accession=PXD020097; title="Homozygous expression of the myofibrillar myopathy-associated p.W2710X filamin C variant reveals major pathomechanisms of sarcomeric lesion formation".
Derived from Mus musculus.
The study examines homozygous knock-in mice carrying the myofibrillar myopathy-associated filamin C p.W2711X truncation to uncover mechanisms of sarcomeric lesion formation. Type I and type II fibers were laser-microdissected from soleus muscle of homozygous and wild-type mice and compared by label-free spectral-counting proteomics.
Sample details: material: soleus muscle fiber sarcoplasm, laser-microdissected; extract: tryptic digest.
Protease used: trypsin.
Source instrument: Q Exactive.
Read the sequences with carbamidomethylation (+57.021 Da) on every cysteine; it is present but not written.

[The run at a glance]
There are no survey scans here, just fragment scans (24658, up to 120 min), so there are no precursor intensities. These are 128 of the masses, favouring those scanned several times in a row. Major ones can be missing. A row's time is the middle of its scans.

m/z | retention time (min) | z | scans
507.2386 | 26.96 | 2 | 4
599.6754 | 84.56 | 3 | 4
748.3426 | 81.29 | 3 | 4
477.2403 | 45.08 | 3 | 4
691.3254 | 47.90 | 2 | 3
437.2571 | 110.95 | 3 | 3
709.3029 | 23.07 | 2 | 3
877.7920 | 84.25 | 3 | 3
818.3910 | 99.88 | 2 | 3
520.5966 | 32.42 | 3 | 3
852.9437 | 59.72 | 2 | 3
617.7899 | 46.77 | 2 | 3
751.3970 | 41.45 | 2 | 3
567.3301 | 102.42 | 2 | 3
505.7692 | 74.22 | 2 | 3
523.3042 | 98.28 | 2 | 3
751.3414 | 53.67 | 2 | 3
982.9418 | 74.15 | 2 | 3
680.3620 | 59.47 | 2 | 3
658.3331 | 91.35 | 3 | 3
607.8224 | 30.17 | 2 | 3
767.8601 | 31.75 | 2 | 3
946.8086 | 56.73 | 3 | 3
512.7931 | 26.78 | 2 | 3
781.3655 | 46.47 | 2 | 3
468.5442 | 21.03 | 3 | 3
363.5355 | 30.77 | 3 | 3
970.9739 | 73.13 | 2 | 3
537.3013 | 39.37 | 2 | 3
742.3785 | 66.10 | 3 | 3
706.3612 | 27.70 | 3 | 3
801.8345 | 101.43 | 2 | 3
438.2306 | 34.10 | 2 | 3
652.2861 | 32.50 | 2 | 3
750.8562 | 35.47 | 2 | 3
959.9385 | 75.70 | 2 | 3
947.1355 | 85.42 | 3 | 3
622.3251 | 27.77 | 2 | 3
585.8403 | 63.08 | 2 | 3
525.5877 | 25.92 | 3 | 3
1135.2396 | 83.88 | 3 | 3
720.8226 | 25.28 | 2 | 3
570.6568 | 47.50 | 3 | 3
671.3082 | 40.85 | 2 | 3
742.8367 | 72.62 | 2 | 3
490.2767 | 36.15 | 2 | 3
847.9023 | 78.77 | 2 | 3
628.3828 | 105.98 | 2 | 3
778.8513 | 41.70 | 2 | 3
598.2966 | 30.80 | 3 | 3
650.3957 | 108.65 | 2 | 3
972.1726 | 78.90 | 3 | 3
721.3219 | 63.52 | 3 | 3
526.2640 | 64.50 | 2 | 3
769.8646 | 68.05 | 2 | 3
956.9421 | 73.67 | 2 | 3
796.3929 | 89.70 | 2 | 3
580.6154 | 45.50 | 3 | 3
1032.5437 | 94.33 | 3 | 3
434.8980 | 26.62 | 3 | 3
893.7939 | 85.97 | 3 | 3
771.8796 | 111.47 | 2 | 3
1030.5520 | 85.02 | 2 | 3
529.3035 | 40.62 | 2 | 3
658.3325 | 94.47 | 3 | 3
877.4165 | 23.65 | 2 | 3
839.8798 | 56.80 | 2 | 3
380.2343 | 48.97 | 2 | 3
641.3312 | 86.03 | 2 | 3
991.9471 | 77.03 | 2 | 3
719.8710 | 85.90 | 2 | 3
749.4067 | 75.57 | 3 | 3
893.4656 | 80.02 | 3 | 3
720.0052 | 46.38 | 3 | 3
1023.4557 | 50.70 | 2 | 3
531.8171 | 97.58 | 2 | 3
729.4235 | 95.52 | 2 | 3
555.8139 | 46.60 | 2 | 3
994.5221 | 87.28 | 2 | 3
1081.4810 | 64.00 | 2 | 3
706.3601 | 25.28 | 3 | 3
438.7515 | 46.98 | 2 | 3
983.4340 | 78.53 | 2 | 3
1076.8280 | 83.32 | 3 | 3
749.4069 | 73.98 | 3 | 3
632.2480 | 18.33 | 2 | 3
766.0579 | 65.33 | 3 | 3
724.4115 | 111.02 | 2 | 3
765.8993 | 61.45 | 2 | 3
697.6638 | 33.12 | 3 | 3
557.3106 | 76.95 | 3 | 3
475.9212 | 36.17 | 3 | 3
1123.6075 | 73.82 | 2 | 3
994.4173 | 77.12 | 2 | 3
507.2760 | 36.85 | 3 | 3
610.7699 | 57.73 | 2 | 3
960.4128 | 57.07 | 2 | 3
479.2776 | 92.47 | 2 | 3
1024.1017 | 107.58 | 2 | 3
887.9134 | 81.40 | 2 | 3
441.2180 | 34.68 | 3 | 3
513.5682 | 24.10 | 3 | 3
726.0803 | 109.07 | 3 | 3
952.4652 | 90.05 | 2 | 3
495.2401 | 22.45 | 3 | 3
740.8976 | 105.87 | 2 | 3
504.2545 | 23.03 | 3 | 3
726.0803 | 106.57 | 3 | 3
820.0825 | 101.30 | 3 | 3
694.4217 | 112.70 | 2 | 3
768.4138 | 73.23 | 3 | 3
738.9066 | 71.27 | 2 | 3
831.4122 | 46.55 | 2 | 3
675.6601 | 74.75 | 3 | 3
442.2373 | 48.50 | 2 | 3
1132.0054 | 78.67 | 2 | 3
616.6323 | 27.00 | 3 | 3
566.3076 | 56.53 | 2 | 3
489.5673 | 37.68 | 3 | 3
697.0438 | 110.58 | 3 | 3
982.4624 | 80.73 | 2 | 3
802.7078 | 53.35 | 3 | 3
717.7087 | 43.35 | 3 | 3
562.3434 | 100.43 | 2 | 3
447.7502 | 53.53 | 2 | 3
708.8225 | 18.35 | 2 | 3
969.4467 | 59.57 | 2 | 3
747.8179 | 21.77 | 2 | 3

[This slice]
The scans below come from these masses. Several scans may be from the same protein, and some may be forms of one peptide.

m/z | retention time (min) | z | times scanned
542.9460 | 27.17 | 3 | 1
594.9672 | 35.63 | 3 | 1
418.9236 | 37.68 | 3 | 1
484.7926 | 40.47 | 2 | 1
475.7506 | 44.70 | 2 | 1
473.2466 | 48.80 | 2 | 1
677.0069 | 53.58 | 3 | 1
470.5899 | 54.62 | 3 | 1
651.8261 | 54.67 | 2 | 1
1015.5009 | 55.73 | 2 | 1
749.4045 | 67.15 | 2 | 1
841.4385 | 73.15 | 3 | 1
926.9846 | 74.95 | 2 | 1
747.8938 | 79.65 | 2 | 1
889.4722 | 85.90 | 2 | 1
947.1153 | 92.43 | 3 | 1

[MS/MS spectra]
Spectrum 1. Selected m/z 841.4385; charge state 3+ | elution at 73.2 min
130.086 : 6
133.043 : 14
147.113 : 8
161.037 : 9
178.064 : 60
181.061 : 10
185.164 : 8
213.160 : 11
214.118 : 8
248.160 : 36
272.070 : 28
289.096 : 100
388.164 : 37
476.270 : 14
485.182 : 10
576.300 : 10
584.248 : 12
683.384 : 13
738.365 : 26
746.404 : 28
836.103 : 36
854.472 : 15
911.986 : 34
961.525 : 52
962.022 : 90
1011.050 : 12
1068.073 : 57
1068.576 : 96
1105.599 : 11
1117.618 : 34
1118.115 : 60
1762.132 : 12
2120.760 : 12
Marked peaks: 289.096 b_2, 1068.576 y_20^2 M+1, 962.022 y_18^2 M+1, 1118.115 y_21^2 M+1, 1068.073 y_20^2, 961.525 y_18^2, 388.164 b_3, 248.160 y_2, 911.986 y_17^2, 1117.618 y_21^2, 272.070 b_2-NH3, 738.365 y_6, 854.472 y_16^2, 476.270 y_4, 133.043 a_1, 1011.050 y_19^2, 584.248 b_5-NH3, 213.160 internal VI, 485.182 b_4-NH3, 214.118 internal VN, 147.113 y_1, 185.164 internal VI-CO, 130.086 y_1-NH3
ID: CQVNVVDRPGPPVGPVIFDEVTK, probability 0.90

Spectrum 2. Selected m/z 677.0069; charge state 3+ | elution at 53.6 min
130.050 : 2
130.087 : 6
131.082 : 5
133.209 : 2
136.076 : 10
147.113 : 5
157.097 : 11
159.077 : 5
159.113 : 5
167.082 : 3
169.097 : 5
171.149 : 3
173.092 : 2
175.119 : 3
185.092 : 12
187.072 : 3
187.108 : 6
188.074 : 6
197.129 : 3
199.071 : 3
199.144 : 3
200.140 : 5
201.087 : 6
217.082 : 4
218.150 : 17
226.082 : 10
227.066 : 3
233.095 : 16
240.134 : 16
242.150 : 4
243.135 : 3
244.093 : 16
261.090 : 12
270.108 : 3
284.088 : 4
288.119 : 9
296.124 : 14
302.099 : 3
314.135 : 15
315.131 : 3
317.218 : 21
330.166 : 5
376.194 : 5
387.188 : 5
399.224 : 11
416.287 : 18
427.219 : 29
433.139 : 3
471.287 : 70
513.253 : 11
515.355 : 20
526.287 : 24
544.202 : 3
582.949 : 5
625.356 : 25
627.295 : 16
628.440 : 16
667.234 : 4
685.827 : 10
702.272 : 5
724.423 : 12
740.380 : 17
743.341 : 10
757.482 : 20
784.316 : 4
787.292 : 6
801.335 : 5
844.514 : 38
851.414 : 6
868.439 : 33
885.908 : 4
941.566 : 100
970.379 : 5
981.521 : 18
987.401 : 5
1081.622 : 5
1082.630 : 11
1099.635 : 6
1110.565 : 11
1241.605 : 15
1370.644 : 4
Marked peaks: 941.566 y_9, 471.287 y_9^2, 844.514 y_8, 427.219 internal PSEI, 625.356 internal PSEIVV, 526.287 internal PSEIV, 317.218 y_3, 757.482 y_7, 515.355 y_5, 416.287 y_4, 218.150 y_2, 628.440 y_6, 240.134 b_3-H2O, 244.093 internal EN, 314.135 internal PSE, 296.124 internal PSE-H2O, 185.092 internal PS, 157.097 internal PS-CO, 226.082 internal EN-H2O, 288.119 internal SAE, 130.087 y_1-NH3, 1099.635 y_11, 187.108 b_2, 201.087 internal AE, 159.113 y_3^2, 169.097 b_2-H2O, 131.082 internal SA-CO, 987.401 b_10, 1081.622 y_11-H2O, 330.166 internal SEI, 387.188 b_4, 970.379 b_10-NH3, 159.077 internal SA, 801.335 b_8, 200.140 y_2-H2O, 147.113 y_1, 784.316 b_8-NH3, 217.082 internal SE, 199.144 internal VV, 199.071 internal SE-H2O, 270.108 internal SAE-H2O, 167.082 internal PS-H2O, 243.135 internal EI, 315.131 internal AEN, 171.149 internal VV-CO, 187.072 internal GE, 173.092 internal AE-CO
ID: VSAENENGEGTPSEIVVVAK, probability 0.99

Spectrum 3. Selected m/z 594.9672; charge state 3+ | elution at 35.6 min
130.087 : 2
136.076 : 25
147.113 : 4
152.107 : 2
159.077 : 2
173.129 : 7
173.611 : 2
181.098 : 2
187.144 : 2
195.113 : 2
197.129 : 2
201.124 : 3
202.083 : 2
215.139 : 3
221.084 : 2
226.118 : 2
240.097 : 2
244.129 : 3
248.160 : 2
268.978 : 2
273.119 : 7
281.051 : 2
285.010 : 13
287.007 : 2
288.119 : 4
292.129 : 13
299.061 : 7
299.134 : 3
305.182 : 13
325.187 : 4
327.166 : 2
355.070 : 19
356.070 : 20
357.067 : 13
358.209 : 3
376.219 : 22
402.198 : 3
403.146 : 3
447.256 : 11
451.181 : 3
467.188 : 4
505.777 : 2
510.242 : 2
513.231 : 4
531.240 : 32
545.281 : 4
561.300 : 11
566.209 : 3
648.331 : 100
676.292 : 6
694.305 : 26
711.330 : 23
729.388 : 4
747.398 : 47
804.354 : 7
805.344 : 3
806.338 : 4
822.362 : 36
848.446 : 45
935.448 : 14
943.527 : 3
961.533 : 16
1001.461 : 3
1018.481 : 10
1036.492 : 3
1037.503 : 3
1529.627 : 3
Marked peaks: 648.331 y_7, 747.398 y_8, 848.446 y_9, 822.362 b_7, 531.240 b_5, 694.305 b_6, 136.076 imm(Y), 376.219 y_4, 961.533 y_10, 935.448 b_8, 305.182 y_3, 292.129 internal YQ, 447.256 y_5, 561.300 y_6, 1018.481 b_9-H2O, 804.354 b_7-H2O, 173.129 internal TV-CO, 273.119 internal SNA, 676.292 b_6-H2O, 288.119 internal TGE, 513.231 b_5-H2O, 147.113 y_1, 729.388 y_8-H2O, 943.527 y_10-H2O, 244.129 b_2, 451.181 internal TGEY, 358.209 y_4-H2O, 1037.503 b_9 M+1, 1036.492 b_9, 402.198 b_4, 403.146 internal DTGE, 215.139 internal LT, 201.124 internal TV, 248.160 y_2, 510.242 b_9-NH3^2, 159.077 internal TG, 197.129 internal LT-H2O, 202.083 internal SN, 327.166 b_3-H2O, 226.118 b_2-H2O, 187.144 internal LT-CO, 130.087 y_1-NH3
ID: KDTGEYQLTVSNAAGTK, probability 0.99

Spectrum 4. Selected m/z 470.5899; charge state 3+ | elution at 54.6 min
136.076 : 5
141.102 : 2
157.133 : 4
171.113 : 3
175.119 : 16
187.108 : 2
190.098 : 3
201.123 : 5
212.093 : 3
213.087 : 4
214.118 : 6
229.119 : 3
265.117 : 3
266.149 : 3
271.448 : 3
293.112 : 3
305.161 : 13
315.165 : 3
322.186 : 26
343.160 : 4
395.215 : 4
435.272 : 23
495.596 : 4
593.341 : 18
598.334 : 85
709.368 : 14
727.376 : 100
Marked peaks: 727.376 y_5, 598.334 y_4, 322.186 y_2, 435.272 y_3, 175.119 y_1, 709.368 y_5-H2O, 305.161 y_2-NH3, 136.076 imm(Y), 293.112 internal EY, 265.117 internal EY-CO
ID: RLIEGNEYIFR, probability 0.99

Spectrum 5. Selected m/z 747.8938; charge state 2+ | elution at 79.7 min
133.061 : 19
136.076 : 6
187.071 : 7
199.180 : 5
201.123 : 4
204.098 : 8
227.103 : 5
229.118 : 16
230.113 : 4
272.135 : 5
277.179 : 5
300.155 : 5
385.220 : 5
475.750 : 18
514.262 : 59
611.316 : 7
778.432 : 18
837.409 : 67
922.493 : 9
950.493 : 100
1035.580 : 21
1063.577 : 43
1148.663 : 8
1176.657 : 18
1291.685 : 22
Marked peaks: 950.493 b_8, 837.409 b_7, 514.262 b_4, 1063.577 b_9, 1291.685 b_11, 1035.580 a_9, 133.061 y_1, 1176.657 b_10, 475.750 b_8^2, 229.118 internal LD, 922.493 a_8, 1148.663 a_10, 204.098 y_2, 611.316 b_5, 187.071 y_2-NH3, 272.135 b_2, 385.220 b_3, 227.103 internal EP, 300.155 internal LDA, 201.123 internal LD-CO
ID: DRLEPPELILDAN, probability 0.99

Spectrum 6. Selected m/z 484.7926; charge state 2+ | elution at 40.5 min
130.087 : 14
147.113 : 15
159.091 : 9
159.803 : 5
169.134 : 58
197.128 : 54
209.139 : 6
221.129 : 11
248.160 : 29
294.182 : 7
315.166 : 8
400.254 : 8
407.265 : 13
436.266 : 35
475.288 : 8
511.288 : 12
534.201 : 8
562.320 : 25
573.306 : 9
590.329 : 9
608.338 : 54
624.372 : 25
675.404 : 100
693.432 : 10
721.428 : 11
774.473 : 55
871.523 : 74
Marked peaks: 675.404 y_6, 871.523 y_8, 169.134 internal PV-CO, 774.473 y_7, 608.338 b_6, 197.128 internal PV, 436.266 y_8^2, 248.160 y_2, 562.320 y_5, 624.372 internal PVISNI, 147.113 y_1, 130.087 y_1-NH3, 407.265 b_4, 511.288 internal PVISN, 721.428 b_7, 693.432 a_7, 590.329 b_6-H2O, 315.166 internal ISN, 475.288 y_4, 294.182 b_3
ID: PPVISNITK, probability 0.99

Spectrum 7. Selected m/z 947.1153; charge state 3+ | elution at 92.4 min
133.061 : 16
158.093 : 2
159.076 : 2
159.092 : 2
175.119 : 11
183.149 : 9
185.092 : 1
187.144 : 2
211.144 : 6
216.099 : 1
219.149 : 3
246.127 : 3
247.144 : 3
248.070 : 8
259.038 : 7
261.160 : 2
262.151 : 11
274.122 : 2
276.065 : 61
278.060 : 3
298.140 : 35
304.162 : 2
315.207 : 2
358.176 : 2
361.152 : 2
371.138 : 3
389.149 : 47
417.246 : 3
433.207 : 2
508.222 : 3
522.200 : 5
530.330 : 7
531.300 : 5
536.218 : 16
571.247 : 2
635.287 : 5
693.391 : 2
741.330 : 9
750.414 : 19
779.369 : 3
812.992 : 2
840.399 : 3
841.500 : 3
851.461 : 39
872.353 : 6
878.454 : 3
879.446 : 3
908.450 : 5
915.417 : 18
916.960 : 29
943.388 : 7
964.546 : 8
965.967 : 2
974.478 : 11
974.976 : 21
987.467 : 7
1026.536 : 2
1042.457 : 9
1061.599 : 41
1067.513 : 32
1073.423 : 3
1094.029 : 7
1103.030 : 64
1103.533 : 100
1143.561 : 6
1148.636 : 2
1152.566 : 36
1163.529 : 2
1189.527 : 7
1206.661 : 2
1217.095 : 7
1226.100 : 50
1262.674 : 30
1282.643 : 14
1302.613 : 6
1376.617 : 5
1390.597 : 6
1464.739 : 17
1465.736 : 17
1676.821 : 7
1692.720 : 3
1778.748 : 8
Marked peaks: 1103.533 y_20^2 M+1, 1103.030 y_20^2, 276.065 b_2, 1226.100 y_22^2, 389.149 b_3, 1061.599 y_9, 851.461 y_7, 1152.566 y_21^2, 1067.513 y_19^2, 1262.674 y_12, 916.960 y_17^2, 974.976 y_18^2 M+1, 750.414 y_6, 1465.736 y_14 M+1, 1464.739 y_14, 536.218 b_4, 1282.643 y_23^2, 175.119 y_1, 974.478 y_18^2, 183.149 internal PI-CO, 1778.748 b_16, 964.546 y_8, 248.070 a_2, 1094.029 y_20-H2O^2, 1217.095 y_22-H2O^2, 1676.821 y_16, 530.330 y_4, 211.144 internal PI, 1143.561 y_21-H2O^2, 635.287 b_5, 908.450 y_17-NH3^2, 531.300 y_9^2, 247.144 internal FV, 246.127 internal CI-CO, 508.222 a_4, 219.149 internal FV-CO, 417.246 y_3, 371.138 b_3-H2O, 261.160 internal IF, 1148.636 y_10, 1163.529 b_9, 159.076 internal TG, 304.162 y_2, 159.092 imm(W), 965.967 y_18-NH3^2, 693.391 y_5, 361.152 a_3, 274.122 internal CI, 158.093 y_1-NH3, 185.092 internal SP
ID: DCIFVAWDRPDSDGGSPITGYLIER, probability 0.99

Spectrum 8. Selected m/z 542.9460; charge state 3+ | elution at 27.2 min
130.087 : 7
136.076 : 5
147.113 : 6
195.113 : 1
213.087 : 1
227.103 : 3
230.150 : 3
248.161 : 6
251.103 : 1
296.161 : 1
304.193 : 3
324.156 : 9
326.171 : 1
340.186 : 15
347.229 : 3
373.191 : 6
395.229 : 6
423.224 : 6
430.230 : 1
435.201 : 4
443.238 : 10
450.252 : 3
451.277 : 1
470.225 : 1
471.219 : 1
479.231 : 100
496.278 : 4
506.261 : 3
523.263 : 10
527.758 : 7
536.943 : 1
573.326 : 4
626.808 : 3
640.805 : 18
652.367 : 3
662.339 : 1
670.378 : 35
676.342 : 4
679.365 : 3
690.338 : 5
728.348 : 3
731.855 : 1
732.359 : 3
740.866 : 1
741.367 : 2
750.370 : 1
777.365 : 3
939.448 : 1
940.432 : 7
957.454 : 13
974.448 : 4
Marked peaks: 479.231 b_8^2, 670.378 y_6, 640.805 b_11^2, 957.454 b_8, 523.263 internal PGRPD, 324.156 internal PPE, 527.758 b_9^2, 940.432 b_8-NH3, 130.087 y_1-NH3, 423.224 internal PPEV, 147.113 y_1, 373.191 b_6^2, 248.161 y_2, 690.338 b_12^2, 136.076 imm(Y), 435.201 b_3, 573.326 y_5, 652.367 y_6-H2O, 230.150 y_2-H2O, 227.103 internal PE, 450.252 y_12^3, 347.229 y_3, 728.348 b_6-NH3, 326.171 internal PEV, 195.113 internal PP, 213.087 internal PD, 939.448 b_8-H2O, 470.225 b_8-H2O^2, 536.943 parent-H2O^3, 740.866 b_13^2, 731.855 b_13-H2O^2, 251.103 a_2
ID: YDRPGRPDPPEVTK, probability 0.99

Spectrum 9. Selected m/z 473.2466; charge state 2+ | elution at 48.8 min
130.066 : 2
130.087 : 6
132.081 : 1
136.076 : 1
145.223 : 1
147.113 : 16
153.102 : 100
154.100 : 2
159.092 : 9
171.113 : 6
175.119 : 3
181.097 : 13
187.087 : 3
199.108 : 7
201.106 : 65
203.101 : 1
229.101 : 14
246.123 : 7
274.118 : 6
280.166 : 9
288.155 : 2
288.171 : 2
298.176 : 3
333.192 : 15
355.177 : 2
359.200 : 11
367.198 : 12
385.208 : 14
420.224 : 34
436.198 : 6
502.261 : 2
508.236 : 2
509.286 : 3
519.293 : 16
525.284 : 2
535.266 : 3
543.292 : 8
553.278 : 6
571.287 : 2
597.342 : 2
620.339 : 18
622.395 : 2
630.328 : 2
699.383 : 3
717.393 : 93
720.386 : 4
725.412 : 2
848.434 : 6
Marked peaks: 717.393 y_6, 201.106 a_2, 420.224 y_3, 620.339 y_5, 147.113 y_1, 519.293 y_4, 333.192 y_2, 385.208 internal PTVS, 229.101 b_2, 181.097 internal PT-H2O, 359.200 y_6^2, 159.092 imm(W), 280.166 internal PTV-H2O, 199.108 internal PT, 246.123 internal SW-CO, 274.118 internal SW, 171.113 internal PT-CO, 848.434 y_7, 130.087 y_1-NH3, 699.383 y_6-H2O, 298.176 internal PTV, 502.261 y_4-NH3, 571.287 internal PTVSW, 288.155 internal TVS
ID: PMPTVSWK, probability 0.99

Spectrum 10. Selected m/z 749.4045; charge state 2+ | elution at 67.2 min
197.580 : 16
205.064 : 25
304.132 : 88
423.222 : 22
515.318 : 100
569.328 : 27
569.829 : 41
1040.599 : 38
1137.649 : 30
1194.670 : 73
Marked peaks: 515.318 y_5, 304.132 b_3, 1194.670 y_12, 1040.599 y_10, 1137.649 y_11, 569.328 y_11^2, 205.064 b_2, 423.222 internal PPLD
ID: M[+15.9949]GVGPPLDSIPTVAK, probability 0.90

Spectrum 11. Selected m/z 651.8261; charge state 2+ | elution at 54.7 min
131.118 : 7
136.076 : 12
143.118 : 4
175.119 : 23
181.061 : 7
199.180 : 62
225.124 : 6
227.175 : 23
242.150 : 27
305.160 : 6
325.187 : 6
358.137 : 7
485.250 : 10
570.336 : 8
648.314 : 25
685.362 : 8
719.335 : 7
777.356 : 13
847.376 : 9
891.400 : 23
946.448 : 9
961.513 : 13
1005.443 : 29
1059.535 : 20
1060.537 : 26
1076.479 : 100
Marked peaks: 1076.479 y_8, 199.180 a_2, 1005.443 y_7, 648.314 y_4, 175.119 y_1, 891.400 y_6, 227.175 b_2, 777.356 y_5, 136.076 imm(Y), 485.250 y_3, 358.137 internal NNE, 305.160 y_2-NH3
ID: LLANNEYYFR, probability 0.99

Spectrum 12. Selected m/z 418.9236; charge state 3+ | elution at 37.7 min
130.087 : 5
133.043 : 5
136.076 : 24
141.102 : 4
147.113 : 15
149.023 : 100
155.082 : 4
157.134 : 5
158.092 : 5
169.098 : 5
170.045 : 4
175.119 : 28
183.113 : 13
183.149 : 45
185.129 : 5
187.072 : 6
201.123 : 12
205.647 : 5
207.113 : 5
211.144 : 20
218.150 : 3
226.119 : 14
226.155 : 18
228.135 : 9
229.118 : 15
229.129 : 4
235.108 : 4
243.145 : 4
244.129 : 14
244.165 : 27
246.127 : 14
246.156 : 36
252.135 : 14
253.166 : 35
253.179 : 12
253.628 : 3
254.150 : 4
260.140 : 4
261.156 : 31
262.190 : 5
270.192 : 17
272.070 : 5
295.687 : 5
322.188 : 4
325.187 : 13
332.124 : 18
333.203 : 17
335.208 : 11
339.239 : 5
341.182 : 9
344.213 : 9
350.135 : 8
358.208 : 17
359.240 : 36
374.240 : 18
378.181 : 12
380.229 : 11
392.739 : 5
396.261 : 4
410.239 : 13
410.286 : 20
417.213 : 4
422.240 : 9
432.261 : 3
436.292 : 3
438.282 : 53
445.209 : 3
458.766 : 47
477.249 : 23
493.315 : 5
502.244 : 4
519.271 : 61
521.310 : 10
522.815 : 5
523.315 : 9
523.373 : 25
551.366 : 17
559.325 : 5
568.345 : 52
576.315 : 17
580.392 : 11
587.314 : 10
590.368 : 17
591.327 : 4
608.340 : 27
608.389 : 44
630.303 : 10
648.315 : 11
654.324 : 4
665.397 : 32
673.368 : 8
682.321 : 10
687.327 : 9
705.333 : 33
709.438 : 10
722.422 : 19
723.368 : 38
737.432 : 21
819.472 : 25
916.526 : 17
Marked peaks: 568.345 y_5, 458.766 y_9^2, 183.149 a_2, 665.397 y_6, 244.165 y_2, 819.472 y_8, 211.144 b_2, 722.422 y_7, 226.155 y_2-H2O, 333.203 y_6^2, 576.315 internal PGPPIN, 590.368 b_6, 358.208 y_3, 916.526 y_9, 147.113 y_1, 252.135 internal PPG, 410.239 y_8^2, 325.187 internal PIN, 335.208 b_7-H2O^2, 380.229 internal KPPG, 422.240 internal PPIN, 344.213 b_7^2, 341.182 y_3-NH3, 522.815 y_10^2, 295.687 b_6^2, 130.087 y_1-NH3, 392.739 b_8^2, 339.239 b_3, 559.325 internal PPGPPI, 436.292 b_4
ID: PIKPPGPPINPK, probability 0.99

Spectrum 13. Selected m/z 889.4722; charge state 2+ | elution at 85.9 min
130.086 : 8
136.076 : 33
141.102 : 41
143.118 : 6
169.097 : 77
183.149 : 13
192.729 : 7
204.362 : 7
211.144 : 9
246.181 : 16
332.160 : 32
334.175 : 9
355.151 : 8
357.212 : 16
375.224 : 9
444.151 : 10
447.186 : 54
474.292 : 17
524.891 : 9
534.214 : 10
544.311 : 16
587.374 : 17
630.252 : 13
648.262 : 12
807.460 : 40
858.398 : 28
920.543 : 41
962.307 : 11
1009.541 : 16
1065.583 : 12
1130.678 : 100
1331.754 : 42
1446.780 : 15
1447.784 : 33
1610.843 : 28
Marked peaks: 1130.678 y_10, 169.097 b_2, 447.186 b_4, 1331.754 y_13, 141.102 a_2, 920.543 y_8, 807.460 y_7, 136.076 imm(Y), 332.160 b_3, 858.398 b_9, 587.374 y_5, 474.292 y_4, 246.181 y_2, 357.212 y_3-H2O, 544.311 internal PIIGY, 1446.780 y_14, 183.149 internal PI-CO, 630.252 b_7-H2O, 648.262 b_7, 334.175 internal IGY, 211.144 internal PI, 375.224 y_3, 130.086 y_1-NH3
ID: PAYDGGSPIIGYLVEVK, probability 0.99

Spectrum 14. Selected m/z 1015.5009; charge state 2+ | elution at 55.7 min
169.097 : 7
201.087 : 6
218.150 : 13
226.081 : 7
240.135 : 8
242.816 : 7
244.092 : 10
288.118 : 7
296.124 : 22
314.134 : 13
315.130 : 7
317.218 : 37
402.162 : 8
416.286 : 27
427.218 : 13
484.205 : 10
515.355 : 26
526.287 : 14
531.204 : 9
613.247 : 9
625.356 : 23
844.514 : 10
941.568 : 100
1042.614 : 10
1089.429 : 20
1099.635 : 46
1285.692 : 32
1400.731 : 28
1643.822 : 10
Against scan 2, this peptide measures about 0.99 Da heavier. The peaks in common include scan 2's y_2, y_3, y_4, y_5, y_8, y_9 and y_11.
Marked peaks: 941.568 y_9, 1099.635 y_11, 317.218 y_3, 1285.692 y_13, 1400.731 y_14, 416.286 y_4, 515.355 y_5, 625.356 internal PSEIVV, 296.124 internal PSE-H2O, 1089.429 b_11, 526.287 internal PSEIV, 218.150 y_2, 427.218 internal PSEI, 314.134 internal PSE, 844.514 y_8, 244.092 internal EN, 484.205 b_5-NH3, 1643.822 y_16, 1042.614 y_10, 613.247 b_6-NH3, 402.162 internal SAEN, 240.135 b_3-H2O, 288.118 internal SAE, 315.130 internal AEN, 169.097 b_2-H2O, 226.081 internal EN-H2O, 201.087 internal AE
ID: VSAENEN[+0.9840]GEGTPSEIVVVAK, probability 0.98

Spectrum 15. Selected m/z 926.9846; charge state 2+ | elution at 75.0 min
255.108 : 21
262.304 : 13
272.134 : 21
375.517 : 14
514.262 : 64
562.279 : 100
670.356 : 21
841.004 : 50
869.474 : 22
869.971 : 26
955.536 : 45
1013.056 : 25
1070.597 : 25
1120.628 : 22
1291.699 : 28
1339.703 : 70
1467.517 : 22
Relative to scan 5, this peptide measures about 358.18 Da heavier. The peaks in common include that scan's b_2, b_4 and b_11. Moved by the same mass: that scan's y_2 to 562.279 (y_5 here).
Marked peaks: 562.279 y_5, 1339.703 y_12, 514.262 b_4, 1291.699 b_11, 869.971 y_15^2 M+1, 869.474 y_15^2, 255.108 b_2-NH3, 272.134 b_2, 670.356 y_12^2
ID: DRLEPPELILDANMAR, probability 0.90

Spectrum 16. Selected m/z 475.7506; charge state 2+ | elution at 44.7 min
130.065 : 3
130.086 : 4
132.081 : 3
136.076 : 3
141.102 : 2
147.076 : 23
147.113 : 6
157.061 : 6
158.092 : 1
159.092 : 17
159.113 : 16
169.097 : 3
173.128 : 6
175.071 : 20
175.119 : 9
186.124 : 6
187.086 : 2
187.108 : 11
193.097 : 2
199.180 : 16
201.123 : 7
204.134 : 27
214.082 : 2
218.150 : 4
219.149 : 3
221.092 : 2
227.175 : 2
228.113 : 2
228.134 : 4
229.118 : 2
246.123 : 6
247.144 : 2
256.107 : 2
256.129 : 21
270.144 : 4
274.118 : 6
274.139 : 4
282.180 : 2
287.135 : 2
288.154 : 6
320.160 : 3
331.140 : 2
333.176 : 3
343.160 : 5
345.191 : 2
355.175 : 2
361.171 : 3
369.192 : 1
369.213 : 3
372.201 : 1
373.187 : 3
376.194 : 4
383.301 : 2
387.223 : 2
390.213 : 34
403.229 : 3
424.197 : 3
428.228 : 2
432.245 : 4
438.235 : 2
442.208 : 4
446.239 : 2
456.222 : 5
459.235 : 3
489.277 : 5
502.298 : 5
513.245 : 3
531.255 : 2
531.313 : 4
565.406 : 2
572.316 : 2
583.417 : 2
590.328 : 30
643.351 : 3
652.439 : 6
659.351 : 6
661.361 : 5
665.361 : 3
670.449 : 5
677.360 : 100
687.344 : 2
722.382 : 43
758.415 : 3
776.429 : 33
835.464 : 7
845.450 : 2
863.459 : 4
Marked peaks: 677.360 y_6, 390.213 y_3, 776.429 y_7, 590.328 y_5, 204.134 y_2, 147.076 a_2, 256.129 b_3-H2O, 175.071 b_2, 159.092 imm(W), 187.108 y_2-NH3, 201.123 internal SL, 186.124 y_2-H2O, 173.128 internal SL-CO, 274.118 internal SW, 288.154 internal SLS, 659.351 y_6-H2O, 157.061 b_2-H2O, 246.123 internal SW-CO, 147.113 y_1, 343.160 b_4-H2O, 130.086 y_1-NH3, 863.459 y_8, 274.139 b_3, 270.144 internal SLS-H2O, 758.415 y_7-H2O, 373.187 y_3-NH3, 361.171 b_4, 459.235 y_4-H2O, 333.176 a_4, 256.107 internal SW-H2O, 331.140 internal SWG, 572.316 y_5-H2O, 387.223 internal SVSL, 845.450 y_8-H2O, 372.201 y_3-H2O
ID: SSVSLSWGK, probability 0.99

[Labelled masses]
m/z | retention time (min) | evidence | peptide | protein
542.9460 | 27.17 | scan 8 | YDRPGRPDPPEVTK | Ttn
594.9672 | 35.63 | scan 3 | KDTGEYQLTVSNAAGTK | Ttn
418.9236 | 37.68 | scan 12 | PIKPPGPPINPK | Ttn
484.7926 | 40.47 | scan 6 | PPVISNITK | Ttn
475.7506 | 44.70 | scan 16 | SSVSLSWGK | Ttn
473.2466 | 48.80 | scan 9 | PMPTVSWK | Ttn
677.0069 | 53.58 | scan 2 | VSAENENGEGTPSEIVVVAK | Ttn
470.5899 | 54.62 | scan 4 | RLIEGNEYIFR | Ttn
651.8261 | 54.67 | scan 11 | LLANNEYYFR | Ttn
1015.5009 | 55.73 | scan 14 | VSAENEN[+0.9840]GEGTPSEIVVVAK | Ttn
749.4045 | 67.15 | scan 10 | M[+15.9949]GVGPPLDSIPTVAK | Ttn
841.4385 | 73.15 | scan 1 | CQVNVVDRPGPPVGPVIFDEVTK | Ttn
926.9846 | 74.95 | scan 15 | DRLEPPELILDANMAR | Ttn
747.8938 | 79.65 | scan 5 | DRLEPPELILDAN | Ttn
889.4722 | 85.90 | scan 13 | PAYDGGSPIIGYLVEVK | Ttn
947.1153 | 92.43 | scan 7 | DCIFVAWDRPDSDGGSPITGYLIER | Ttn

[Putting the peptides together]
- Scans 1, 2, 3, 4, 5, 6, 7, 8, 9, 10, 11, 12, 13, 14, 15 and 16: 15 peptides of Titin (Ttn, A2ASS6). These scans cover residues 18693-18715, 19000-19015, 19365-19381, 19473-19487, 19589-19600, 19853-19862, 20148-20158, 20182-20195, 20895-20919, 21112-21119, 21282-21290, 21392-21417 and 21744-21763 of its 35213 residues.